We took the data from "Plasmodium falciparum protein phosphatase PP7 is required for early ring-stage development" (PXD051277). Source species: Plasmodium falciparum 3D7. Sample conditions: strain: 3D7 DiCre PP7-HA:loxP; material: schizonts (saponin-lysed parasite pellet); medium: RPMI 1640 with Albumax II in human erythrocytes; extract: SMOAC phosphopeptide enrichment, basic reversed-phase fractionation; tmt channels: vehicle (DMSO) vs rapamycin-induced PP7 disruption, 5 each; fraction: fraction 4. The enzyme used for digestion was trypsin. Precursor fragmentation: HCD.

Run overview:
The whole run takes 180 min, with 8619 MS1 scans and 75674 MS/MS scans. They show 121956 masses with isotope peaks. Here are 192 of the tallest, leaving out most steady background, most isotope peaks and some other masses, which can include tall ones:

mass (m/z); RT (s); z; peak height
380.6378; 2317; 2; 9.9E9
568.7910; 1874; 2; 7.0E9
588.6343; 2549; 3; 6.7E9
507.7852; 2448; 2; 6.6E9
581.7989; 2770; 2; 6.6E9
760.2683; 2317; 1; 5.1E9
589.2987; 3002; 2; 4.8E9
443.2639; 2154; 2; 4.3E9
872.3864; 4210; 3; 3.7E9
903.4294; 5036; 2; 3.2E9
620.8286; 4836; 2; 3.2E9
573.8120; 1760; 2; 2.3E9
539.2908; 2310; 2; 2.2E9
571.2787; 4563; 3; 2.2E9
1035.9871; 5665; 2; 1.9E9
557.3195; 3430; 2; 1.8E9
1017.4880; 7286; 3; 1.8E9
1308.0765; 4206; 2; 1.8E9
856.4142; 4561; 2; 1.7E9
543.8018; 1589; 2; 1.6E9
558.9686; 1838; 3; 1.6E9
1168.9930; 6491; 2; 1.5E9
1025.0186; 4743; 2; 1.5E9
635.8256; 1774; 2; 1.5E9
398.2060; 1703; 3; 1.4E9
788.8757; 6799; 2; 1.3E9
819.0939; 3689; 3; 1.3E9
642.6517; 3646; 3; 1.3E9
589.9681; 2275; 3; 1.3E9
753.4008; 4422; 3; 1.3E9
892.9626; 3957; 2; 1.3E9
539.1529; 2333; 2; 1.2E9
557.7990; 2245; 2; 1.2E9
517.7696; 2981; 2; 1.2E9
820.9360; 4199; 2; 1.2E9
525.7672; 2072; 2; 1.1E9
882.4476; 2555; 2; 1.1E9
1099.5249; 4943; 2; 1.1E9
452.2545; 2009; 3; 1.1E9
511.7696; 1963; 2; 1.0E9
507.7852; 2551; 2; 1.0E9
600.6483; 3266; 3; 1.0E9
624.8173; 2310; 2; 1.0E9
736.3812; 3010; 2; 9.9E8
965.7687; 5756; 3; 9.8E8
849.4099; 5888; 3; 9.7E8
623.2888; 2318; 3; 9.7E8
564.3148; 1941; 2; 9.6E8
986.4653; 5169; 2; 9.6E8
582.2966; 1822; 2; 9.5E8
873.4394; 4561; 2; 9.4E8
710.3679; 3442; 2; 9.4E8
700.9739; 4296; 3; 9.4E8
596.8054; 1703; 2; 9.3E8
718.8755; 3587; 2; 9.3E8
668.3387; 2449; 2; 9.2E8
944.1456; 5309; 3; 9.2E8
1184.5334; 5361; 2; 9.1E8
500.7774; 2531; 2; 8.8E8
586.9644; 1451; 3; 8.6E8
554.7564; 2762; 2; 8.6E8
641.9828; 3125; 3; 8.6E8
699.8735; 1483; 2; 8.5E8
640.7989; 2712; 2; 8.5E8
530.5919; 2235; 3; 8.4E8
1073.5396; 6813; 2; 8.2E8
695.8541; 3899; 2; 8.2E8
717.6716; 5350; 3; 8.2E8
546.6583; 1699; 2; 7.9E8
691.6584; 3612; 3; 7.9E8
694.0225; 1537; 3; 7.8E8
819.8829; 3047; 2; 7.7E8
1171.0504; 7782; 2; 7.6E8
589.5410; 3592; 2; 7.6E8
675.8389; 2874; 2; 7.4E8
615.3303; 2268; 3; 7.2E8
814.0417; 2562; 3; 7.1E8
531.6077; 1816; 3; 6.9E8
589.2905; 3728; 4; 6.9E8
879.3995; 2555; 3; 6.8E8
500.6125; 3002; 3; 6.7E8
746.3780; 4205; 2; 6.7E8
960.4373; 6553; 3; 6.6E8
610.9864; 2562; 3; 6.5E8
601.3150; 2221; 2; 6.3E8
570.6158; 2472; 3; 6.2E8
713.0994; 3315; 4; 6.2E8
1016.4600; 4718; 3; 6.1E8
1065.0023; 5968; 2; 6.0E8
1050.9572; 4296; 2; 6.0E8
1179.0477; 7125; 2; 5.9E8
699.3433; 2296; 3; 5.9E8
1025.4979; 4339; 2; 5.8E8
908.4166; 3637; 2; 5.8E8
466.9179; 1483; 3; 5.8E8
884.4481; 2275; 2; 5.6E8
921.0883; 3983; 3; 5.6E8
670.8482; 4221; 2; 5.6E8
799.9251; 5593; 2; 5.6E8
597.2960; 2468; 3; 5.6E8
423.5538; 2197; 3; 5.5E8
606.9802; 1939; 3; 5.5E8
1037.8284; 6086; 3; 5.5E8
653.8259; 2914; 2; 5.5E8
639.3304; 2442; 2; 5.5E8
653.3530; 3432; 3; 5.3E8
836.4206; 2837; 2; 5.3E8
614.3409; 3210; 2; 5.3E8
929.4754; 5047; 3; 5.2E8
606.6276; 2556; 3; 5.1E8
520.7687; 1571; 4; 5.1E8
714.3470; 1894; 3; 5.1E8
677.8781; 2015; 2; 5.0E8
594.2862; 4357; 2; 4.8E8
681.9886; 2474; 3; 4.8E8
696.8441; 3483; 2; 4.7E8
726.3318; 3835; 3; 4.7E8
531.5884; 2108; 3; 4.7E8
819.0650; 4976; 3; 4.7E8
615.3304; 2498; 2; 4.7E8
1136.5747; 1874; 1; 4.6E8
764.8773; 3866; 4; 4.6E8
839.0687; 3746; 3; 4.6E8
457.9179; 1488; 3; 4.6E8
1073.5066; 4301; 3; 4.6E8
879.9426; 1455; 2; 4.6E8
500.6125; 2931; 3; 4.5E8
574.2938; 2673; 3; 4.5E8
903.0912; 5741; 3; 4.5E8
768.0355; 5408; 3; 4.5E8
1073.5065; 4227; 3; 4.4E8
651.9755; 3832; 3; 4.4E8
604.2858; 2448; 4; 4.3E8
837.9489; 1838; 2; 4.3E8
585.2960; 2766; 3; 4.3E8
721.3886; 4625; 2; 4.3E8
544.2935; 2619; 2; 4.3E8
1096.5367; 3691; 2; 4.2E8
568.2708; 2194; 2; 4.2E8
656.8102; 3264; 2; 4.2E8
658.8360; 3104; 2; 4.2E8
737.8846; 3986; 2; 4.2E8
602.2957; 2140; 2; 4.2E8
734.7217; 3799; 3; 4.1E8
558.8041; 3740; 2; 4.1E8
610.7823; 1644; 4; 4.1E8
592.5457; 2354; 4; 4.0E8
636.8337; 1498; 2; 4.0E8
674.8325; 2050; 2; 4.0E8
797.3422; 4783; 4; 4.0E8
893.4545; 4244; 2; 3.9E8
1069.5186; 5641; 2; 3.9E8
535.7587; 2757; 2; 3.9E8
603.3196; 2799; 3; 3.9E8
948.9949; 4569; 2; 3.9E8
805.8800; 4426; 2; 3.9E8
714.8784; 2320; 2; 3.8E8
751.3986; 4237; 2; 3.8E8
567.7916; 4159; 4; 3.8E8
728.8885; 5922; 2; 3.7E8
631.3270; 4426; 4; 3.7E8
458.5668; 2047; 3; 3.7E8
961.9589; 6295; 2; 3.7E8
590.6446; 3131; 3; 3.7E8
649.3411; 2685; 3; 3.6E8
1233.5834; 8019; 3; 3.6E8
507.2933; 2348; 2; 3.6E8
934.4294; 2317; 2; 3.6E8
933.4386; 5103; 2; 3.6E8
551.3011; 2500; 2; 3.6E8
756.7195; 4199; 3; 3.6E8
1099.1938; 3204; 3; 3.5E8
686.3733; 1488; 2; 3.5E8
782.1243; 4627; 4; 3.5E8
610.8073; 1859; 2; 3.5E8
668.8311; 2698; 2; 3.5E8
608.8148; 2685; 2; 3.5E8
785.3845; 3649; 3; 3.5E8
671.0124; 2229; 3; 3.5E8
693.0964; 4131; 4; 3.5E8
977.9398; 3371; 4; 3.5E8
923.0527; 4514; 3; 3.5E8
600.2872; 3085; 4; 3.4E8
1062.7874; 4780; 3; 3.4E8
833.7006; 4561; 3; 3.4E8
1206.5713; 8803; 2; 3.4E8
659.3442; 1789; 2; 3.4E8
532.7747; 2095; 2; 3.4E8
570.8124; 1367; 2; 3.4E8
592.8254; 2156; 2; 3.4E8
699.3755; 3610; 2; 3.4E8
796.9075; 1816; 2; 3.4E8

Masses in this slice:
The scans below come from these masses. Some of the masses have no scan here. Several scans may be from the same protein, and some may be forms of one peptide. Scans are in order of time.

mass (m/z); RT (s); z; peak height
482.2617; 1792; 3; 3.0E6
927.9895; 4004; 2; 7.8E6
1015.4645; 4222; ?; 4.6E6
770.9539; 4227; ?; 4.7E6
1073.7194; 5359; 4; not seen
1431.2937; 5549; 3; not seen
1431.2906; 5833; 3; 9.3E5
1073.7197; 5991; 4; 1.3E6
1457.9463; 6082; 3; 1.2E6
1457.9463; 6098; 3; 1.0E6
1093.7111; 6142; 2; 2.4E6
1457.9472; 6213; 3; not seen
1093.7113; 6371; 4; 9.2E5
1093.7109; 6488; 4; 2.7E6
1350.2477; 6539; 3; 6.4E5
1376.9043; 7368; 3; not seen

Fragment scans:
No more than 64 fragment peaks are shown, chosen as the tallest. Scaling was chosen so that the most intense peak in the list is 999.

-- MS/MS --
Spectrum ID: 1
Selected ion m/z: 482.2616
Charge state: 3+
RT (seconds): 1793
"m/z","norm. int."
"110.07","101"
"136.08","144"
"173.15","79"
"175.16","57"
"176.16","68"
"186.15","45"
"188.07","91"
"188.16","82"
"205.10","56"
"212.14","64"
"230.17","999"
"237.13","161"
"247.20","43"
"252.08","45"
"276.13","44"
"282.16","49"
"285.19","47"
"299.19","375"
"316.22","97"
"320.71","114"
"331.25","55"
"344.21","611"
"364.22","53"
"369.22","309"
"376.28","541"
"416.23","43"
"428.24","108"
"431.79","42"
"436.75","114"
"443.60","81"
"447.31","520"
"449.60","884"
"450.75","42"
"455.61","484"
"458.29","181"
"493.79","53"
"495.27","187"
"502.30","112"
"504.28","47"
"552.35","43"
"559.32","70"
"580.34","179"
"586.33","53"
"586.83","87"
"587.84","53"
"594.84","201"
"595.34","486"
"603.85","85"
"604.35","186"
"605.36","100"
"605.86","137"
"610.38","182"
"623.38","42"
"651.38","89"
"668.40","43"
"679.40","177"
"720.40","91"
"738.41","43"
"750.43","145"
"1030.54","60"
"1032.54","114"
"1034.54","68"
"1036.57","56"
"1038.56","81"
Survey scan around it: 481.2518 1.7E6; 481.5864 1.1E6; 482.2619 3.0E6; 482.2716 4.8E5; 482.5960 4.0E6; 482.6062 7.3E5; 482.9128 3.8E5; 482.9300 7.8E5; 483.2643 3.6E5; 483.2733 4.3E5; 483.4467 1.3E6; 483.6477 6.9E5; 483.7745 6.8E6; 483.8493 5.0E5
Best candidate: [+229.1629]-NPRAS[+79.9663]YAK[+229.1629], probability 0.99
From: Glideosome-associated protein 40, putative (PF3D7_0515700, Q8I3V1)
Peak labels: 230.17 [tag ion] | 449.60 [p-H3PO4 3+] | 344.21 [b1] | 376.28 [y1] | 447.31 [y2] | 299.19 [b3 2+] | 369.22 [b5-H3PO4 2+] | 610.38 [y3] | 580.34 [b3-NH3] | 679.40 [y4-H3PO4] | 750.43 [y5-H3PO4] | 136.08 [immonium Y] | 502.30 [y7-H3PO4 2+] | 316.22 [a1] | 651.38 [b4-NH3] | 668.40 [b4] | 450.75 [b6-H3PO4 2+]

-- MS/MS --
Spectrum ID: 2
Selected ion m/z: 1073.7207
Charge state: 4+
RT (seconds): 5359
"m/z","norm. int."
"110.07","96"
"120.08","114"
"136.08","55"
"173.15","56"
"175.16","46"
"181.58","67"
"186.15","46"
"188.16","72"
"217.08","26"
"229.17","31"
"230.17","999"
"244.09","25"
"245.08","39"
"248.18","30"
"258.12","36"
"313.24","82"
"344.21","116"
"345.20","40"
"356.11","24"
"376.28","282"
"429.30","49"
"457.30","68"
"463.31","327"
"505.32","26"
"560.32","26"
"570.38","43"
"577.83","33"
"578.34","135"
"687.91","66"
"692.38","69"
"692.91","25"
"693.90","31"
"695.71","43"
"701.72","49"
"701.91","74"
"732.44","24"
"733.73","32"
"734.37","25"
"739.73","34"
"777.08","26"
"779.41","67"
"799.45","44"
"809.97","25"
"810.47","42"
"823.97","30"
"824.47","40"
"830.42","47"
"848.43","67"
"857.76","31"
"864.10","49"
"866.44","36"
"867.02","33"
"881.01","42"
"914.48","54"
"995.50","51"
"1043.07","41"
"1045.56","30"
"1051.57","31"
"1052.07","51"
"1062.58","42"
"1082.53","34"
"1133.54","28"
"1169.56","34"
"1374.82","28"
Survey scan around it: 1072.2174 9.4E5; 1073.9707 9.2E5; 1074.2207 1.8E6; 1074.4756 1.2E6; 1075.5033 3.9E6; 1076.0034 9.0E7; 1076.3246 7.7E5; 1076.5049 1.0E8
Best candidate: [+229.1629]-SRQGTQASK[+229.1629]PFLS[+79.9663]SADNEEDEES[+79.9663]SFS[+79.9663]SNDSK[+229.1629], probability 0.20; or [+229.1629]-SRQGTQASK[+229.1629]PFLSS[+79.9663]ADNEEDEES[+79.9663]SFS[+79.9663]SNDSK[+229.1629], probability 0.15; or [+229.1629]-SRQGTQASK[+229.1629]PFLS[+79.9663]SADNEEDEES[+79.9663]S[+79.9663]FSSNDSK[+229.1629], probability 0.15; or [+229.1629]-SRQGTQASK[+229.1629]PFLSS[+79.9663]ADNEEDEES[+79.9663]S[+79.9663]FSSNDSK[+229.1629], probability 0.10
From: Glideosome-associated protein 40, putative (PF3D7_0515700, Q8I3V1), if the peptide is right
Peak labels for the first candidate: 230.17 [tag ion] | 463.31 [y2] | 376.28 [y1] | 578.34 [y3] | 120.08 [immonium F] | 701.91 [b9 2+] | 692.38 [y4] | 848.43 [y6-H3PO4] | 779.41 [y5] | 995.50 [y7-H3PO4] | 1052.07 [b16-H3PO4 2+ iso1] | 824.47 [b11 2+ iso1] | 1082.53 [y8-H3PO4] | 1051.57 [b16-H3PO4 2+] | 1045.56 [b8] | 823.97 [b11 2+] | 560.32 [y3-H2O] | 692.91 [b9-H2O 2+]

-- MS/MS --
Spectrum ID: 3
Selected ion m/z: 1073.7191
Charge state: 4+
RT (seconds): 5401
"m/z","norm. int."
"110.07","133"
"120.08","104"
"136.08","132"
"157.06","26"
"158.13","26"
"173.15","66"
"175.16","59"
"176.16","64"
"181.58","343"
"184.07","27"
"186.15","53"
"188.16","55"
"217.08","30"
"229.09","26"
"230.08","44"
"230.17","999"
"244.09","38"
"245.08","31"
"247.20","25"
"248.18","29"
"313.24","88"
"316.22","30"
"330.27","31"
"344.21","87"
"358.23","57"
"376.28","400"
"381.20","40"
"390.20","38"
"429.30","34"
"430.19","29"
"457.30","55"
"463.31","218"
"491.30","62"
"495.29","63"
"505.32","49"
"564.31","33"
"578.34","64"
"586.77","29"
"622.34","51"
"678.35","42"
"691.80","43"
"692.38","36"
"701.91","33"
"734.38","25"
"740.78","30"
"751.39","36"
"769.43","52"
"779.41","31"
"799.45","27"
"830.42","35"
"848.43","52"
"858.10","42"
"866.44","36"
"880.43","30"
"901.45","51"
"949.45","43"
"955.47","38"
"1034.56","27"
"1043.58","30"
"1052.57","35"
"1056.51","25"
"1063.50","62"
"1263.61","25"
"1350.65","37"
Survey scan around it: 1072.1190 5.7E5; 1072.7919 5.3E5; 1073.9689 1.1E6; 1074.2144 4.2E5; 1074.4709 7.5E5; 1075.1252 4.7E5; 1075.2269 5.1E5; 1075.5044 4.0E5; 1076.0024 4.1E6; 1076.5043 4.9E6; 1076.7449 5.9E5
Best candidate: no confident match

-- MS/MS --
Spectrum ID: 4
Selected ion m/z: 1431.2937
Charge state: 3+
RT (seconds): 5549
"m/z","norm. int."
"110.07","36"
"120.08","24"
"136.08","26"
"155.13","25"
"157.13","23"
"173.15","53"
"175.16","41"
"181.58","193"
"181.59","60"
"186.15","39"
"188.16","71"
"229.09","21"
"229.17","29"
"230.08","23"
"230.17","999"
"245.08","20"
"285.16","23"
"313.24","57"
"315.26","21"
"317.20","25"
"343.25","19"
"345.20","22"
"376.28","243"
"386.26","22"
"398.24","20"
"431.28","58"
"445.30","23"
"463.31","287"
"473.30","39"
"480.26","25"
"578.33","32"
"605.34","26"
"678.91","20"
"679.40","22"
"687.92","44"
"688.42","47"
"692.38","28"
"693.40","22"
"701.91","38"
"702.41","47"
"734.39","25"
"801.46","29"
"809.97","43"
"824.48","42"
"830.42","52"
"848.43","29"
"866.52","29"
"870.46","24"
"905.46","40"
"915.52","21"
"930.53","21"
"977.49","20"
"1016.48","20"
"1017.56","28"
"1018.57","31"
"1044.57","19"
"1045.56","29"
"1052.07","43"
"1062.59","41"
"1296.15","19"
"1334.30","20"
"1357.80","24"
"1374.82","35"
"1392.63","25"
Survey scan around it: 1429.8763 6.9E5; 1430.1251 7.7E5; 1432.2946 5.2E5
Best candidate: [+229.1629]-SRQGTQASK[+229.1629]PFLSSADNEEDEES[+79.9663]S[+79.9663]FSS[+79.9663]NDSK[+229.1629], probability 0.10; or [+229.1629]-SRQGTQASK[+229.1629]PFLSSADNEEDEES[+79.9663]S[+79.9663]FS[+79.9663]SNDSK[+229.1629], probability 0.10; or [+229.1629]-SRQGTQASK[+229.1629]PFLSS[+79.9663]ADNEEDEES[+79.9663]SFSS[+79.9663]NDSK[+229.1629], probability 0.05; or [+229.1629]-SRQGTQASK[+229.1629]PFLSS[+79.9663]ADNEEDEES[+79.9663]SFS[+79.9663]SNDSK[+229.1629], probability 0.05
From: Glideosome-associated protein 40, putative (PF3D7_0515700, Q8I3V1), if the peptide is right
Peak labels for the first candidate: 230.17 [tag ion] | 463.31 [y2] | 376.28 [y1] | 702.41 [b9 2+ iso1] | 1052.07 [b16-NH3 2+] | 473.30 [b2] | 701.91 [b9 2+] | 578.33 [y3] | 1018.57 [a8 iso1] | 848.43 [y6-H3PO4] | 1045.56 [b8] | 1017.56 [a8] | 692.38 [y4] | 317.20 [b1] | 870.46 [b6-NH3] | 120.08 [immonium F] | 445.30 [y2-H2O] | 693.40 [b9-NH3 2+] | 915.52 [b13-NH3 2+]

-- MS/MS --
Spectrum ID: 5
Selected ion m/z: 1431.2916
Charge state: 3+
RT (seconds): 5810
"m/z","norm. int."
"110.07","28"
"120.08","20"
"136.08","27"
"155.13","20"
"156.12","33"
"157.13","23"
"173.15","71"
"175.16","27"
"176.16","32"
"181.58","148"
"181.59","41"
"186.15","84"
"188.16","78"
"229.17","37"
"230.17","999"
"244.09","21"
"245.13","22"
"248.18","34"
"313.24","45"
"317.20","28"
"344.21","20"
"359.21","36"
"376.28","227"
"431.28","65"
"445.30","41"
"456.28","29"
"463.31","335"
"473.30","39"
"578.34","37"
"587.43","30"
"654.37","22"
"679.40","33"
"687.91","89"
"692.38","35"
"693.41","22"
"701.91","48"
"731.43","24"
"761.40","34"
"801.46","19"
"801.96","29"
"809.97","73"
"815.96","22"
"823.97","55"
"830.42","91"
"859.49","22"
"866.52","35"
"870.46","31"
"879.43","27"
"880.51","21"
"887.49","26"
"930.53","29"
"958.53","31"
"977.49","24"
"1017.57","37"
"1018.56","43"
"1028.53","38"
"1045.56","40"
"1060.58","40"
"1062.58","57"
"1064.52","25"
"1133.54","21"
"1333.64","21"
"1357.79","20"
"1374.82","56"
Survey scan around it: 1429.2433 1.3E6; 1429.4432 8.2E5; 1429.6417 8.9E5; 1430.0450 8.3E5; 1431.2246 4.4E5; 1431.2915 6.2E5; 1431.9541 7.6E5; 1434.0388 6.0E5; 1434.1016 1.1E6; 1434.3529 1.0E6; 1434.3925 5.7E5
Best candidate: [+229.1629]-SRQGTQASK[+229.1629]PFLSSADNEEDEES[+79.9663]S[+79.9663]FSS[+79.9663]NDSK[+229.1629], probability 0.30; or [+229.1629]-SRQGTQASK[+229.1629]PFLSSADNEEDEES[+79.9663]SFS[+79.9663]S[+79.9663]NDSK[+229.1629], probability 0.25; or [+229.1629]-SRQGTQASK[+229.1629]PFLSSADNEEDEESS[+79.9663]FS[+79.9663]S[+79.9663]NDSK[+229.1629], probability 0.20; or [+229.1629]-SRQGTQASK[+229.1629]PFLSSADNEEDEES[+79.9663]S[+79.9663]FS[+79.9663]SNDSK[+229.1629], probability 0.05
From: Glideosome-associated protein 40, putative (PF3D7_0515700, Q8I3V1), if the peptide is right
Peak labels for the first candidate: 230.17 [tag ion] | 463.31 [y2] | 376.28 [y1] | 823.97 [b11 2+] | 701.91 [b9 2+] | 1018.56 [a8 iso1] | 445.30 [y2-H2O] | 1045.56 [b8] | 1060.58 [b16 2+] | 473.30 [b2] | 1028.53 [b8-NH3] | 1017.57 [a8] | 578.34 [y3] | 692.38 [y4] | 761.40 [y5-H3PO4] | 958.53 [b7] | 870.46 [b6-NH3] | 930.53 [a7] | 456.28 [b2-NH3] | 317.20 [b1] | 887.49 [b6] | 693.41 [b9-NH3 2+] | 859.49 [a6] | 880.51 [b12 2+] | 120.08 [immonium F]

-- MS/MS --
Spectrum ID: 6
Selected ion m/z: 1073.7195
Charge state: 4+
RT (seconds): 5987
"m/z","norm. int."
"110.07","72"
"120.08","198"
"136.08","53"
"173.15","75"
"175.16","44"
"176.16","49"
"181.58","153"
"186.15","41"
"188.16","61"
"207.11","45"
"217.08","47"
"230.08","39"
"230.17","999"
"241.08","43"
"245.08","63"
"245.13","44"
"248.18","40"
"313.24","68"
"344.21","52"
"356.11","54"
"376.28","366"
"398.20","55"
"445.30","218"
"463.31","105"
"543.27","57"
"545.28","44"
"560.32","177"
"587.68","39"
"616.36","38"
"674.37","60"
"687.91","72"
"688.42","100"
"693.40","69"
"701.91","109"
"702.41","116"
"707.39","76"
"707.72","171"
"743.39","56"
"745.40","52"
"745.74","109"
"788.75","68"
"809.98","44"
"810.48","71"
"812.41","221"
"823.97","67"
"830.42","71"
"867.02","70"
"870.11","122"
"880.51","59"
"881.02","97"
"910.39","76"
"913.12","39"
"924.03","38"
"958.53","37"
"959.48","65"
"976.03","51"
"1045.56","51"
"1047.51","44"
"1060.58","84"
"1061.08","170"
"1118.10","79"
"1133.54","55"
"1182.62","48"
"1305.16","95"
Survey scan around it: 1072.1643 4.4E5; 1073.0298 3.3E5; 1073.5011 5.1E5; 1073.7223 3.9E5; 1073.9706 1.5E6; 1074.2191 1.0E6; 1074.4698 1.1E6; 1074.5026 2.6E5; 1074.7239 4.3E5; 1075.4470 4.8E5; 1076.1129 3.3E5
Best candidate: [+229.1629]-SRQGTQASK[+229.1629]PFLSSADNEEDEESSFS[+79.9663]S[+79.9663]NDS[+79.9663]K[+229.1629], probability 0.15; or [+229.1629]-SRQGTQASK[+229.1629]PFLSSADNEEDEES[+79.9663]SFS[+79.9663]SNDS[+79.9663]K[+229.1629], probability 0.15; or [+229.1629]-SRQGTQASK[+229.1629]PFLSSADNEEDEES[+79.9663]S[+79.9663]FSSNDS[+79.9663]K[+229.1629], probability 0.15; or [+229.1629]-SRQGTQASK[+229.1629]PFLSSADNEEDEES[+79.9663]SFSS[+79.9663]NDS[+79.9663]K[+229.1629], probability 0.15
From: Glideosome-associated protein 40, putative (PF3D7_0515700, Q8I3V1), if the peptide is right
Peak labels for the first candidate: 230.17 [tag ion] | 376.28 [y1] | 445.30 [y2-H3PO4] | 120.08 [immonium F] | 560.32 [y3-H3PO4] | 707.72 [b16 3+ iso1] | 1061.08 [b16 2+ iso1] | 702.41 [b9 2+ iso1] | 701.91 [b9 2+] | 745.74 [b17 3+ iso1] | 881.02 [b12 2+ iso1] | 1060.58 [b16 2+] | 707.39 [b16 3+] | 693.40 [b9-NH3 2+] | 823.97 [b11 2+] | 674.37 [y4-H3PO4] | 880.51 [b12 2+] | 543.27 [y2] | 745.40 [b17 3+] | 1045.56 [b8] | 924.03 [b13 2+] | 616.36 [b13 3+] | 958.53 [b7]

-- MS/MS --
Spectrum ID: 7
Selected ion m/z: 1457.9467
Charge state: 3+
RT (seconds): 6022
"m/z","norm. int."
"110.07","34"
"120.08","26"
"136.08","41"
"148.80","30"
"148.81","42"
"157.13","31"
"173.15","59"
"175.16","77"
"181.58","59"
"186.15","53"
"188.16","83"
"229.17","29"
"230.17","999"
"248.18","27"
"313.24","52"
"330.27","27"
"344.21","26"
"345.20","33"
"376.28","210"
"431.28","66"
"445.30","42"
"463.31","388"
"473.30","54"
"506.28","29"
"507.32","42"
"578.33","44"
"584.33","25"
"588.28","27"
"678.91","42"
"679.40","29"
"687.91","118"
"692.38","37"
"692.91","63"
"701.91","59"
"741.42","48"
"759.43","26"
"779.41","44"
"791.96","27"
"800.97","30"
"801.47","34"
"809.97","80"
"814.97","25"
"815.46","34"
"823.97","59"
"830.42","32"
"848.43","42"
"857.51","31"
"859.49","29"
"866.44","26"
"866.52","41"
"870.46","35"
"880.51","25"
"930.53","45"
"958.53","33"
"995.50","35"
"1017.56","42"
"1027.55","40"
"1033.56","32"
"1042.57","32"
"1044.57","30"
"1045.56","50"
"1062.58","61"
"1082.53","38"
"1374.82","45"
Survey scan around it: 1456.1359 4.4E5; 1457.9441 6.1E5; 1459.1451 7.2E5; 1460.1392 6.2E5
Best candidate: [+229.1629]-SRQGTQASK[+229.1629]PFLS[+79.9663]S[+79.9663]ADNEEDEES[+79.9663]SFS[+79.9663]SNDSK[+229.1629], probability 0.40; or [+229.1629]-SRQGTQASK[+229.1629]PFLS[+79.9663]S[+79.9663]ADNEEDEES[+79.9663]S[+79.9663]FSSNDSK[+229.1629], probability 0.35
From: Glideosome-associated protein 40, putative (PF3D7_0515700, Q8I3V1), if the peptide is right
Peak labels for the first candidate: 230.17 [tag ion] | 463.31 [y2] | 376.28 [y1] | 692.91 [b9-H2O 2+] | 823.97 [b11 2+] | 701.91 [b9 2+] | 473.30 [b2] | 1045.56 [b8] | 741.42 [b5-H2O] | 930.53 [a7] | 578.33 [y3] | 779.41 [y5] | 445.30 [y2-H2O] | 1017.56 [a8] | 848.43 [y6-H3PO4] | 1027.55 [b8-H2O] | 1082.53 [y8-H3PO4] | 692.38 [y4] | 995.50 [y7-H3PO4] | 870.46 [b6-NH3] | 815.46 [b11-NH3 2+] | 958.53 [b7] | 759.43 [b5] | 120.08 [immonium F] | 880.51 [b12 2+] | 814.97 [b11-H2O 2+] | 584.33 [b3-NH3]

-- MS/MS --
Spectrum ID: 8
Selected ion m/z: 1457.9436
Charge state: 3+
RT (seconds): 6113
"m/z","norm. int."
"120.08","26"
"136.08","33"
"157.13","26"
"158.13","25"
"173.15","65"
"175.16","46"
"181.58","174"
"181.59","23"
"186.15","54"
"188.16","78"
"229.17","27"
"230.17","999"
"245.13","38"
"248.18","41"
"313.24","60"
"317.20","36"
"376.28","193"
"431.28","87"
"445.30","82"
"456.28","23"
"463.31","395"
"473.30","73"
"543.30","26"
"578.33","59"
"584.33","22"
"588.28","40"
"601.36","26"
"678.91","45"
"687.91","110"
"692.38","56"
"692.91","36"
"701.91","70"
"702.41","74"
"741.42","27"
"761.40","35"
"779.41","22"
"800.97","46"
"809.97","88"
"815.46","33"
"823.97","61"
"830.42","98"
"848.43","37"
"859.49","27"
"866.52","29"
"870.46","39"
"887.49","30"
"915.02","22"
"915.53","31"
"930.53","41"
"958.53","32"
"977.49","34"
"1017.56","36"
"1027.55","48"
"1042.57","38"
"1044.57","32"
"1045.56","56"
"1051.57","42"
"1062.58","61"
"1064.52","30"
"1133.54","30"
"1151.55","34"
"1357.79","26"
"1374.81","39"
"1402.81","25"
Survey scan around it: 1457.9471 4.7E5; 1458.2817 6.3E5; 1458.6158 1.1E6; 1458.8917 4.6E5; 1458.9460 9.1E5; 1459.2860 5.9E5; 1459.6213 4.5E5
Best candidate: [+229.1629]-SRQGTQASK[+229.1629]PFLS[+79.9663]SADNEEDEES[+79.9663]S[+79.9663]FS[+79.9663]SNDSK[+229.1629], probability 0.70; or [+229.1629]-SRQGTQASK[+229.1629]PFLS[+79.9663]SADNEEDEES[+79.9663]S[+79.9663]FSS[+79.9663]NDSK[+229.1629], probability 0.15; or [+229.1629]-SRQGTQASK[+229.1629]PFLSS[+79.9663]ADNEEDEES[+79.9663]S[+79.9663]FS[+79.9663]SNDSK[+229.1629], probability 0.05
From: Glideosome-associated protein 40, putative (PF3D7_0515700, Q8I3V1)
Peak labels for the first candidate: 230.17 [tag ion] | 463.31 [y2] | 376.28 [y1] | 445.30 [y2-H2O] | 702.41 [b9 2+ iso1] | 473.30 [b2] | 701.91 [b9 2+] | 823.97 [b11 2+] | 578.33 [y3] | 1045.56 [b8] | 692.38 [y4] | 1027.55 [b8-H2O] | 1051.57 [b16-H3PO4 2+] | 930.53 [a7] | 1374.81 [a9] | 870.46 [b6-NH3] | 848.43 [y6-H3PO4] | 1017.56 [a8] | 317.20 [b1] | 692.91 [b9-H2O 2+] | 761.40 [y5-H2O] | 815.46 [b11-NH3 2+] | 958.53 [b7] | 915.53 [b13-H3PO4 2+ iso1] | 887.49 [b6] | 859.49 [a6] | 741.42 [b5-H2O] | 601.36 [b3] | 120.08 [immonium F] | 1402.81 [b9] | 456.28 [b2-NH3] | 584.33 [b3-NH3] | 915.02 [b13-H3PO4 2+] | 779.41 [y5]

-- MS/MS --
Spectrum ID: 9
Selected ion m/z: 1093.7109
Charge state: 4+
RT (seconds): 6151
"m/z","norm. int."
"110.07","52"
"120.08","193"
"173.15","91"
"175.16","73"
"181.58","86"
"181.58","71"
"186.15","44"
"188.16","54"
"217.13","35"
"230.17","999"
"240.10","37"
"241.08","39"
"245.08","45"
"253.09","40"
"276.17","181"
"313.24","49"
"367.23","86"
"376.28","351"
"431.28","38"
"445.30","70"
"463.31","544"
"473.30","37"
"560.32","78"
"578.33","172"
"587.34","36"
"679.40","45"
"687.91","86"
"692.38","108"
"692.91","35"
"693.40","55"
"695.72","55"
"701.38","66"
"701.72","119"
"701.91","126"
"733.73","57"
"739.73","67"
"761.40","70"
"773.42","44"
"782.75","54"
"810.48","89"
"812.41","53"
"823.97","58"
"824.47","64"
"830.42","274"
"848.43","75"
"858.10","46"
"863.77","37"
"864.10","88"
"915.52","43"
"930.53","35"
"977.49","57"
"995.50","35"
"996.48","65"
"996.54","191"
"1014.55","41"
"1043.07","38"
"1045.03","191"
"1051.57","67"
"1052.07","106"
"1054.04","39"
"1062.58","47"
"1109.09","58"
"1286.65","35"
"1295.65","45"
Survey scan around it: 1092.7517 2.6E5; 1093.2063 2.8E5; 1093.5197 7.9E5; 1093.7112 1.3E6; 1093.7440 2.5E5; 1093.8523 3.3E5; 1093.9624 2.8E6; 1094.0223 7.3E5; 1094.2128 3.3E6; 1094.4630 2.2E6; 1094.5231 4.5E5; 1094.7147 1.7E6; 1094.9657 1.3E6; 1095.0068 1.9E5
Best candidate: [+229.1629]-SRQGTQASK[+229.1629]PFLS[+79.9663]SADNEEDEES[+79.9663]S[+79.9663]FSS[+79.9663]NDSK[+229.1629], probability 0.65; or [+229.1629]-SRQGTQASK[+229.1629]PFLSS[+79.9663]ADNEEDEES[+79.9663]S[+79.9663]FS[+79.9663]SNDSK[+229.1629], probability 0.10; or [+229.1629]-SRQGTQASK[+229.1629]PFLS[+79.9663]SADNEEDEES[+79.9663]S[+79.9663]FS[+79.9663]SNDSK[+229.1629], probability 0.10
From: Glideosome-associated protein 40, putative (PF3D7_0515700, Q8I3V1)
Peak labels for the first candidate: 230.17 [tag ion] | 463.31 [y2] | 376.28 [y1] | 120.08 [immonium F] | 578.33 [y3] | 701.91 [b9 2+] | 692.38 [y4] | 1052.07 [b16-H3PO4 2+ iso1] | 560.32 [y3-H2O] | 848.43 [y6-H3PO4] | 445.30 [y2-H2O] | 761.40 [y5-H3PO4] | 1051.57 [b16-H3PO4 2+] | 824.47 [b11 2+ iso1] | 823.97 [b11 2+] | 693.40 [b9-NH3 2+] | 473.30 [b2] | 587.34 [b12 3+] | 692.91 [b9-H2O 2+] | 995.50 [y7-H3PO4]

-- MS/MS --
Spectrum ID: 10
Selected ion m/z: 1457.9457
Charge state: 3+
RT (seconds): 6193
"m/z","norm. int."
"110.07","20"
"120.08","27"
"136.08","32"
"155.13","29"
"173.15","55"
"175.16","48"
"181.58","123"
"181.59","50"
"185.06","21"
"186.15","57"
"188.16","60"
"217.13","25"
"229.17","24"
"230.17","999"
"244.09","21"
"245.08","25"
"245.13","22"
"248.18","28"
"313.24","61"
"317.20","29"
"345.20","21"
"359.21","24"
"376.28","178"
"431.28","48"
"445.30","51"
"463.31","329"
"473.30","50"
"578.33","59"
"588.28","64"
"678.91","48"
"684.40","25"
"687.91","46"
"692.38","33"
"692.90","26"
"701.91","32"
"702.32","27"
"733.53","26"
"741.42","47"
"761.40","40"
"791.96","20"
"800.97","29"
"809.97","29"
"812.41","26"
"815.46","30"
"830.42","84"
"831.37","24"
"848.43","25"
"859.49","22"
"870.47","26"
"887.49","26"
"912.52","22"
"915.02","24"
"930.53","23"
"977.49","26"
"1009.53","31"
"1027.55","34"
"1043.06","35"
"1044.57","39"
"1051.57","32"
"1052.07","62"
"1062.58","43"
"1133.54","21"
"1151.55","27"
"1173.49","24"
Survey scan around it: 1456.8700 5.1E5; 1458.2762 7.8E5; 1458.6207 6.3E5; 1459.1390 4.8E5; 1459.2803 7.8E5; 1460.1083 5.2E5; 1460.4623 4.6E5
Best candidate: [+229.1629]-SRQGTQASK[+229.1629]PFLS[+79.9663]SADNEEDEES[+79.9663]S[+79.9663]FSS[+79.9663]NDSK[+229.1629], probability 0.65; or [+229.1629]-SRQGTQASK[+229.1629]PFLS[+79.9663]SADNEEDEES[+79.9663]S[+79.9663]FS[+79.9663]SNDSK[+229.1629], probability 0.10; or [+229.1629]-SRQGTQAS[+79.9663]K[+229.1629]PFLSSADNEEDEES[+79.9663]S[+79.9663]FS[+79.9663]SNDSK[+229.1629], probability 0.05
From: Glideosome-associated protein 40, putative (PF3D7_0515700, Q8I3V1), if the peptide is right
Peak labels for the first candidate: 230.17 [tag ion] | 463.31 [y2] | 376.28 [y1] | 1052.07 [b16-H3PO4 2+ iso1] | 578.33 [y3] | 445.30 [y2-H2O] | 473.30 [b2] | 741.42 [b5-H2O] | 761.40 [y5-H3PO4] | 1027.55 [b8-H2O] | 692.38 [y4] | 1051.57 [b16-H3PO4 2+] | 701.91 [b9 2+] | 815.46 [b11-NH3 2+] | 317.20 [b1] | 120.08 [immonium F] | 870.47 [b6-NH3] | 692.90 [b9-H2O 2+] | 887.49 [b6] | 848.43 [y6-H3PO4] | 915.02 [b13-H3PO4 2+] | 859.49 [a6]

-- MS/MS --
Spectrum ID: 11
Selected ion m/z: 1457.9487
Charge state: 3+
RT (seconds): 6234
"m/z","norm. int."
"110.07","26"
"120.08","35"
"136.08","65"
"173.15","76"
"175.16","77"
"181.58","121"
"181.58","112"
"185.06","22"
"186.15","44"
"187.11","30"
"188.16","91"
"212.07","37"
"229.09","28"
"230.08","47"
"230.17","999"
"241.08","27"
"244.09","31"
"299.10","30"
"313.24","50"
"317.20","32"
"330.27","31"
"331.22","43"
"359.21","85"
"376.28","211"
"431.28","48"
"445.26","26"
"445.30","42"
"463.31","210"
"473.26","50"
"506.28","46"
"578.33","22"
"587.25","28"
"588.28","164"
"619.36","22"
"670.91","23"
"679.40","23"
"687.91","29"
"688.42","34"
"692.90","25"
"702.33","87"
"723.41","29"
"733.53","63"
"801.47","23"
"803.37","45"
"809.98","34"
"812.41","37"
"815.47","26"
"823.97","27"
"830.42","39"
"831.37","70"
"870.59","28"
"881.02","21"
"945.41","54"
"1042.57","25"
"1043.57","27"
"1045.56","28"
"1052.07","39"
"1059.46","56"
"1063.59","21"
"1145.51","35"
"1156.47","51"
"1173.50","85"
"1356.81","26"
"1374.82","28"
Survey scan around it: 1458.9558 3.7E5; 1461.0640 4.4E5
Best candidate: [+229.1629]-SRQGTQASK[+229.1629]PFLSS[+79.9663]ADNEEDEES[+79.9663]S[+79.9663]FS[+79.9663]SNDSK[+229.1629], probability 0.05; or [+229.1629]-SRQGTQASK[+229.1629]PFLSS[+79.9663]ADNEEDEES[+79.9663]S[+79.9663]FSS[+79.9663]NDSK[+229.1629], probability 0.05; or [+229.1629]-SRQGTQASK[+229.1629]PFLS[+79.9663]S[+79.9663]ADNEEDEES[+79.9663]SFS[+79.9663]SNDSK[+229.1629], probability 0.05; or [+229.1629]-SRQGTQASK[+229.1629]PFLS[+79.9663]S[+79.9663]ADNEEDEESS[+79.9663]FS[+79.9663]SNDSK[+229.1629], probability 0.05
From: Glideosome-associated protein 40, putative (PF3D7_0515700, Q8I3V1), if the peptide is right
Peak labels for the first candidate: 230.17 [tag ion] | 376.28 [y1] | 463.31 [y2] | 445.30 [y2-H2O] | 120.08 [immonium F] | 317.20 [b1] | 1045.56 [b8] | 823.97 [b11 2+] | 815.47 [b11-NH3 2+] | 692.90 [b9-H2O 2+] | 578.33 [y3]

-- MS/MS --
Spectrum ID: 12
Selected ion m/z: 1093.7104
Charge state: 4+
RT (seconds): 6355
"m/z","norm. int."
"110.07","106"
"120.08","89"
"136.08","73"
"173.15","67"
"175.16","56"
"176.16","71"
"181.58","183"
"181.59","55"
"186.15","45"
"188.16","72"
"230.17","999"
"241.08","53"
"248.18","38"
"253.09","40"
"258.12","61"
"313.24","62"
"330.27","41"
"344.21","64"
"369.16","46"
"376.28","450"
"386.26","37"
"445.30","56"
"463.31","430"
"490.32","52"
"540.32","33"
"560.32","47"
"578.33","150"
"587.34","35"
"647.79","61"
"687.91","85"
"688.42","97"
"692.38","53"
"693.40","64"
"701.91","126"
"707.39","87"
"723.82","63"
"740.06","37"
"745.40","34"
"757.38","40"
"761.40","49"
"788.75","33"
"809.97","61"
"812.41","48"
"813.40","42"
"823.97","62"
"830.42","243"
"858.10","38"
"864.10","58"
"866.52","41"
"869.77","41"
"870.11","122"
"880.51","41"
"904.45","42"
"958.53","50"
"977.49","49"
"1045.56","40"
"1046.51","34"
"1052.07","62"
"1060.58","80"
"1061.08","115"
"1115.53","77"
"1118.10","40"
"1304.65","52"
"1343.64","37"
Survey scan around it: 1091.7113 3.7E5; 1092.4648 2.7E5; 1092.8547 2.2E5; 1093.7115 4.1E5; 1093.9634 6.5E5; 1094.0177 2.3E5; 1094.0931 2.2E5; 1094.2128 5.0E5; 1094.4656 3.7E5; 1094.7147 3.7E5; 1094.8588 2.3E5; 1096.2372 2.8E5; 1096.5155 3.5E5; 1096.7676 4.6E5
Best candidate: [+229.1629]-SRQGTQASK[+229.1629]PFLSSADNEEDEES[+79.9663]S[+79.9663]FS[+79.9663]S[+79.9663]NDSK[+229.1629], probability 0.70; or [+229.1629]-SRQGTQASK[+229.1629]PFLSS[+79.9663]ADNEEDEES[+79.9663]SFS[+79.9663]S[+79.9663]NDSK[+229.1629], probability 0.05; or [+229.1629]-SRQGTQASK[+229.1629]PFLSS[+79.9663]ADNEEDEES[+79.9663]S[+79.9663]FSS[+79.9663]NDSK[+229.1629], probability 0.05
From: Glideosome-associated protein 40, putative (PF3D7_0515700, Q8I3V1), if the peptide is right
Peak labels for the first candidate: 230.17 [tag ion] | 376.28 [y1] | 463.31 [y2] | 578.33 [y3] | 701.91 [b9 2+] | 870.11 [b20 3+ iso1] | 1061.08 [b16 2+ iso1] | 120.08 [immonium F] | 707.39 [b16 3+] | 1060.58 [b16 2+] | 693.40 [b9-NH3 2+] | 823.97 [b11 2+] | 1052.07 [b16-NH3 2+] | 445.30 [y2-H2O] | 692.38 [y4] | 958.53 [b7] | 761.40 [y5-H3PO4] | 560.32 [y3-H2O] | 869.77 [b20 3+] | 880.51 [b12 2+] | 1045.56 [b8] | 587.34 [b12 3+] | 745.40 [b17 3+]

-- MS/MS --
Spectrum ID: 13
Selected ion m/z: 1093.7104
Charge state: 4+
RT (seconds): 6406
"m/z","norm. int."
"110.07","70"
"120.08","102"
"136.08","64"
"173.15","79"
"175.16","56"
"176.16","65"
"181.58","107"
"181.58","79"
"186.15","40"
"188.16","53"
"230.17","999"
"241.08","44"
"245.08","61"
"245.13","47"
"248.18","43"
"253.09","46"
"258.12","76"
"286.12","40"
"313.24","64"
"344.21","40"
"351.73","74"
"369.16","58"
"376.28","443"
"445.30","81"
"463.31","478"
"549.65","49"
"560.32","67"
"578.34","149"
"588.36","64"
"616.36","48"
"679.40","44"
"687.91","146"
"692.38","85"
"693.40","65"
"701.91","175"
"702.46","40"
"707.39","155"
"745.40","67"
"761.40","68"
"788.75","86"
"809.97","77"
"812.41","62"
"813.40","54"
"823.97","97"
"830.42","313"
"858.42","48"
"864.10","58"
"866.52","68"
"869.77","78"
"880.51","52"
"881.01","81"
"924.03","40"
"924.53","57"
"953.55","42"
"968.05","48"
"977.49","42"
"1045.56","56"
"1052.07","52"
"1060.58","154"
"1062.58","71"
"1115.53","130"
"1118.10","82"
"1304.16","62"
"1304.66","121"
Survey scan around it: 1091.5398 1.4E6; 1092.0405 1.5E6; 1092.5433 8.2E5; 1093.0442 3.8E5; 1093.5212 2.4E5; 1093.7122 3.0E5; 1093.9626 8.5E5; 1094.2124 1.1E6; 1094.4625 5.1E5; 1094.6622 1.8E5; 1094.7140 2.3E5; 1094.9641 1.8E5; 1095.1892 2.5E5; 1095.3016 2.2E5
Best candidate: [+229.1629]-SRQGTQASK[+229.1629]PFLSSADNEEDEES[+79.9663]S[+79.9663]FS[+79.9663]S[+79.9663]NDSK[+229.1629], probability 0.85
From: Glideosome-associated protein 40, putative (PF3D7_0515700, Q8I3V1)
Peak labels: 230.17 [tag ion] | 463.31 [y2] | 376.28 [y1] | 701.91 [b9 2+] | 707.39 [b16 3+] | 1060.58 [b16 2+] | 578.34 [y3] | 1304.66 [b20 2+ iso1] | 120.08 [immonium F] | 823.97 [b11 2+] | 692.38 [y4] | 881.01 [b12 2+ iso1] | 445.30 [y2-H2O] | 869.77 [b20 3+] | 761.40 [y5-H3PO4] | 560.32 [y3-H2O] | 745.40 [b17 3+] | 693.40 [b9-NH3 2+] | 1304.16 [b20 2+] | 924.53 [b13 2+ iso1] | 1045.56 [b8] | 880.51 [b12 2+] | 1052.07 [b16-NH3 2+] | 549.65 [b11 3+] | 616.36 [b13 3+] | 924.03 [b13 2+]

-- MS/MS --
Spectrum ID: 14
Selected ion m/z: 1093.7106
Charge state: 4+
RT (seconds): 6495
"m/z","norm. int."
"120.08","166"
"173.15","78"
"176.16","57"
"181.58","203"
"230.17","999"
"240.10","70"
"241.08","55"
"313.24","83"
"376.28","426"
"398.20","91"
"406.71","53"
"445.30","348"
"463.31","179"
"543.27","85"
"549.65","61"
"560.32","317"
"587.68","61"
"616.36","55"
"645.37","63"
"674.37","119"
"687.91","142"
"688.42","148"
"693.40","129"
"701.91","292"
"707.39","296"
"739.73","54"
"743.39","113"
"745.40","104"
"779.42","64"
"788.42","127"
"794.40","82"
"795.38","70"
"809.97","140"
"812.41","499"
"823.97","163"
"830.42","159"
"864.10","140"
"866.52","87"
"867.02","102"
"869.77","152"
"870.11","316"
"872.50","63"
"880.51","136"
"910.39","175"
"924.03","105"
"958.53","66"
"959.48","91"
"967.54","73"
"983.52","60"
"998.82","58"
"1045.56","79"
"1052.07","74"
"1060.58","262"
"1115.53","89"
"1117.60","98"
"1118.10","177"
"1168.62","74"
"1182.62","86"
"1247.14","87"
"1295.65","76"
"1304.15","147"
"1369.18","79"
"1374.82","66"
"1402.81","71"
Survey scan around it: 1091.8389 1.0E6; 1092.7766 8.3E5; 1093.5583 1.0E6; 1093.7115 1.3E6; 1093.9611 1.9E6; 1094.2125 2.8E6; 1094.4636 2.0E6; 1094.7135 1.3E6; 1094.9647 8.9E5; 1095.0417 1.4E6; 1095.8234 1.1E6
Best candidate: [+229.1629]-SRQGTQASK[+229.1629]PFLSSADNEEDEES[+79.9663]SFS[+79.9663]S[+79.9663]NDS[+79.9663]K[+229.1629], probability 0.25; or [+229.1629]-SRQGTQASK[+229.1629]PFLSSADNEEDEESS[+79.9663]FS[+79.9663]S[+79.9663]NDS[+79.9663]K[+229.1629], probability 0.25; or [+229.1629]-SRQGTQASK[+229.1629]PFLSSADNEEDEES[+79.9663]S[+79.9663]FSS[+79.9663]NDS[+79.9663]K[+229.1629], probability 0.25; or [+229.1629]-SRQGTQASK[+229.1629]PFLSSADNEEDEES[+79.9663]S[+79.9663]FS[+79.9663]SNDS[+79.9663]K[+229.1629], probability 0.25
From: Glideosome-associated protein 40, putative (PF3D7_0515700, Q8I3V1)
Peak labels for the first candidate: 230.17 [tag ion] | 376.28 [y1] | 445.30 [y2-H3PO4] | 560.32 [y3-H3PO4] | 870.11 [b20 3+ iso1] | 707.39 [b16 3+] | 701.91 [b9 2+] | 1060.58 [b16 2+] | 1118.10 [b17 2+ iso1] | 120.08 [immonium F] | 823.97 [b11 2+] | 869.77 [b20 3+] | 1304.15 [b20 2+] | 880.51 [b12 2+] | 693.40 [b9-NH3 2+] | 788.42 [b18 3+] | 674.37 [y4-H3PO4] | 924.03 [b13 2+] | 745.40 [b17 3+] | 1117.60 [b17 2+] | 543.27 [y2] | 1045.56 [b8] | 1295.65 [b20-NH3 2+] | 1052.07 [b16-NH3 2+] | 967.54 [b14 2+] | 1402.81 [b9] | 958.53 [b7] | 1374.82 [a9] | 645.37 [b14 3+] | 549.65 [b11 3+] | 616.36 [b13 3+]

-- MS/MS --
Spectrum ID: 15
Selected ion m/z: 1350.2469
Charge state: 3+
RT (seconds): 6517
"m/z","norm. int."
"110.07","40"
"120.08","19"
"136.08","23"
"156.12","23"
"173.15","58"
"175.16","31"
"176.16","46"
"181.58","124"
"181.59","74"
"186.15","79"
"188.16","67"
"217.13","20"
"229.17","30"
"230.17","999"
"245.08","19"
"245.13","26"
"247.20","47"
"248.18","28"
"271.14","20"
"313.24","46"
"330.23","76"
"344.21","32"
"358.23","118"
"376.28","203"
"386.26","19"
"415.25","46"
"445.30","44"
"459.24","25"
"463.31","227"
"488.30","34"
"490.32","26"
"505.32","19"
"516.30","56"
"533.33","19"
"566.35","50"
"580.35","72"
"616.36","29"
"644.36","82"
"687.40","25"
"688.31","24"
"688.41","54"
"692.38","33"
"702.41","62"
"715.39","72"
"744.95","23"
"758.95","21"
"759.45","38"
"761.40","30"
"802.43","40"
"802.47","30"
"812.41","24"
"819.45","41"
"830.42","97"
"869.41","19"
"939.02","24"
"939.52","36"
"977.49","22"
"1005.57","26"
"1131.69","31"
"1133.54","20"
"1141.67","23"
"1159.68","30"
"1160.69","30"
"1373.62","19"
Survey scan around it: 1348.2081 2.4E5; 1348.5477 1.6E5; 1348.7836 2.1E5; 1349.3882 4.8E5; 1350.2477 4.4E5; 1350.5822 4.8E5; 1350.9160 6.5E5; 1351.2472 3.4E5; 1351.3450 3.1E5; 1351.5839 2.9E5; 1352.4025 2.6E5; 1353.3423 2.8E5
Best candidate: [+229.1629]-QGTQASK[+229.1629]PFLSSADNEEDEES[+79.9663]S[+79.9663]FSS[+79.9663]NDSK[+229.1629], probability 0.35; or [+229.1629]-QGTQASK[+229.1629]PFLSSADNEEDEES[+79.9663]SFS[+79.9663]S[+79.9663]NDSK[+229.1629], probability 0.25; or [+229.1629]-QGTQASK[+229.1629]PFLSSADNEEDEESS[+79.9663]FS[+79.9663]S[+79.9663]NDSK[+229.1629], probability 0.25; or [+229.1629]-QGTQASK[+229.1629]PFLSSADNEEDEES[+79.9663]S[+79.9663]FS[+79.9663]SNDSK[+229.1629], probability 0.05
From: Glideosome-associated protein 40, putative (PF3D7_0515700, Q8I3V1)
Peak labels for the first candidate: 230.17 [tag ion] | 463.31 [y2] | 376.28 [y1] | 358.23 [b1] | 644.36 [b4] | 330.23 [a1] | 715.39 [b5] | 580.35 [b7 2+] | 702.41 [b9 2+] | 516.30 [b3] | 415.25 [b2] | 445.30 [y2-H2O] | 802.43 [b6] | 759.45 [b10 2+ iso1] | 939.52 [b14 2+ iso1] | 488.30 [a3] | 692.38 [y4] | 1131.69 [a7] | 802.47 [b11 2+] | 761.40 [y5-H3PO4] | 1160.69 [b7 iso1] | 1159.68 [b7] | 616.36 [a4] | 687.40 [a5] | 939.02 [b14 2+] | 1141.67 [b7-H2O] | 758.95 [b10 2+] | 120.08 [immonium F]

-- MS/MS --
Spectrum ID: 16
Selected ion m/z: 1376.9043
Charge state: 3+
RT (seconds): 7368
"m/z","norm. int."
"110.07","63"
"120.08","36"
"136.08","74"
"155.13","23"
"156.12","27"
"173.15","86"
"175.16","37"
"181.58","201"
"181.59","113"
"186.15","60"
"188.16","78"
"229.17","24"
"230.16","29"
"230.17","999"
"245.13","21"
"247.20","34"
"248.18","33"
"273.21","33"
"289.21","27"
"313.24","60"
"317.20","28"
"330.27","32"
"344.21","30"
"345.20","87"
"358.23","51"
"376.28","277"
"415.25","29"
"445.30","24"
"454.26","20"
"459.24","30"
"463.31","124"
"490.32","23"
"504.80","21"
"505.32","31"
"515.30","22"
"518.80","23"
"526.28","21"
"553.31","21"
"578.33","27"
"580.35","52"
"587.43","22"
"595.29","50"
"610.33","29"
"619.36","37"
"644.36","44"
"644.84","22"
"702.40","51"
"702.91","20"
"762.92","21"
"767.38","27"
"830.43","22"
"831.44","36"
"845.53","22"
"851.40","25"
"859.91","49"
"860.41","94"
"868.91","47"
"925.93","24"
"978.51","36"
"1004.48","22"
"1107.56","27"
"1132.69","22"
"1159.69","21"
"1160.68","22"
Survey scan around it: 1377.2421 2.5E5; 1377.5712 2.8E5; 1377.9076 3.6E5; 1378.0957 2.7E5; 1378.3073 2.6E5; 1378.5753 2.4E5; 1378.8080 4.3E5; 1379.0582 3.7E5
Best candidate: [+229.1629]-QGTQASK[+229.1629]PFLSSADNEEDEES[+79.9663]S[+79.9663]FS[+79.9663]S[+79.9663]NDSK[+229.1629], probability 0.10; or [+229.1629]-QGTQASK[+229.1629]PFLS[+79.9663]SADNEEDEES[+79.9663]S[+79.9663]FS[+79.9663]SNDSK[+229.1629], probability 0.10; or [+229.1629]-QGTQASK[+229.1629]PFLSS[+79.9663]ADNEEDEES[+79.9663]S[+79.9663]FS[+79.9663]SNDSK[+229.1629], probability 0.05; or [+229.1629]-QGTQASK[+229.1629]PFLS[+79.9663]SADNEEDEES[+79.9663]S[+79.9663]FSS[+79.9663]NDSK[+229.1629], probability 0.05
From: Glideosome-associated protein 40, putative (PF3D7_0515700, Q8I3V1), if the peptide is right
Peak labels for the first candidate: 230.17 [tag ion] | 376.28 [y1] | 463.31 [y2] | 580.35 [b7 2+] | 702.40 [b9 2+] | 358.23 [b1] | 644.36 [b4] | 120.08 [immonium F] | 415.25 [b2] | 578.33 [y3] | 445.30 [y2-H2O] | 1159.69 [b7]

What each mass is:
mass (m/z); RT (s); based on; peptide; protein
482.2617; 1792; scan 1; [+229.1629]-NPRAS[+79.9663]YAK[+229.1629]; Glideosome-associated protein 40, putative (Q8I3V1)
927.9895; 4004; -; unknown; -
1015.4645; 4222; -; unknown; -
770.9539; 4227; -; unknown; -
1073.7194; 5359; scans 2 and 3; [+229.1629]-SRQGTQASK[+229.1629]PFLS[+79.9663]SADNEEDEES[+79.9663]SFS[+79.9663]SNDSK[+229.1629] (only a guess); Glideosome-associated protein 40, putative (Q8I3V1), if the peptide is right
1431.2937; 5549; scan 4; [+229.1629]-SRQGTQASK[+229.1629]PFLSSADNEEDEES[+79.9663]S[+79.9663]FSS[+79.9663]NDSK[+229.1629] (only a guess); Glideosome-associated protein 40, putative (Q8I3V1), if the peptide is right
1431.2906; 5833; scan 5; [+229.1629]-SRQGTQASK[+229.1629]PFLSSADNEEDEES[+79.9663]S[+79.9663]FSS[+79.9663]NDSK[+229.1629] (only a guess); Glideosome-associated protein 40, putative (Q8I3V1), if the peptide is right
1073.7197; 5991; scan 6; [+229.1629]-SRQGTQASK[+229.1629]PFLSSADNEEDEESSFS[+79.9663]S[+79.9663]NDS[+79.9663]K[+229.1629] (only a guess); Glideosome-associated protein 40, putative (Q8I3V1), if the peptide is right
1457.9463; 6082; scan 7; [+229.1629]-SRQGTQASK[+229.1629]PFLS[+79.9663]S[+79.9663]ADNEEDEES[+79.9663]SFS[+79.9663]SNDSK[+229.1629] (only a guess); Glideosome-associated protein 40, putative (Q8I3V1), if the peptide is right
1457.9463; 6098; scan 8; [+229.1629]-SRQGTQASK[+229.1629]PFLS[+79.9663]SADNEEDEES[+79.9663]S[+79.9663]FS[+79.9663]SNDSK[+229.1629] (site uncertain); Glideosome-associated protein 40, putative (Q8I3V1)
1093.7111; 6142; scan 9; [+229.1629]-SRQGTQASK[+229.1629]PFLS[+79.9663]SADNEEDEES[+79.9663]S[+79.9663]FSS[+79.9663]NDSK[+229.1629] (site uncertain); Glideosome-associated protein 40, putative (Q8I3V1)
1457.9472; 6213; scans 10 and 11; [+229.1629]-SRQGTQASK[+229.1629]PFLS[+79.9663]SADNEEDEES[+79.9663]S[+79.9663]FSS[+79.9663]NDSK[+229.1629] (uncertain); Glideosome-associated protein 40, putative (Q8I3V1), if the peptide is right
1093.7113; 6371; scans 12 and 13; [+229.1629]-SRQGTQASK[+229.1629]PFLSSADNEEDEES[+79.9663]S[+79.9663]FS[+79.9663]S[+79.9663]NDSK[+229.1629]; Glideosome-associated protein 40, putative (Q8I3V1)
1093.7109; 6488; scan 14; [+229.1629]-SRQGTQASK[+229.1629]PFLSSADNEEDEES[+79.9663]SFS[+79.9663]S[+79.9663]NDS[+79.9663]K[+229.1629] (site uncertain); Glideosome-associated protein 40, putative (Q8I3V1)
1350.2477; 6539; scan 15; [+229.1629]-QGTQASK[+229.1629]PFLSSADNEEDEES[+79.9663]S[+79.9663]FSS[+79.9663]NDSK[+229.1629] (site uncertain); Glideosome-associated protein 40, putative (Q8I3V1)
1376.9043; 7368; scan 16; [+229.1629]-QGTQASK[+229.1629]PFLSSADNEEDEES[+79.9663]S[+79.9663]FS[+79.9663]S[+79.9663]NDSK[+229.1629] (only a guess); Glideosome-associated protein 40, putative (Q8I3V1), if the peptide is right

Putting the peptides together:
- Scans 1, 8, 9, 13, 14 and 15: 3 peptides of Glideosome-associated protein 40, putative (PF3D7_0515700, Q8I3V1). These scans cover residues 339-377 of its 456 residues. Scans 2, 4, 5, 6, 7, 10, 11, 12 and 16 may belong here too.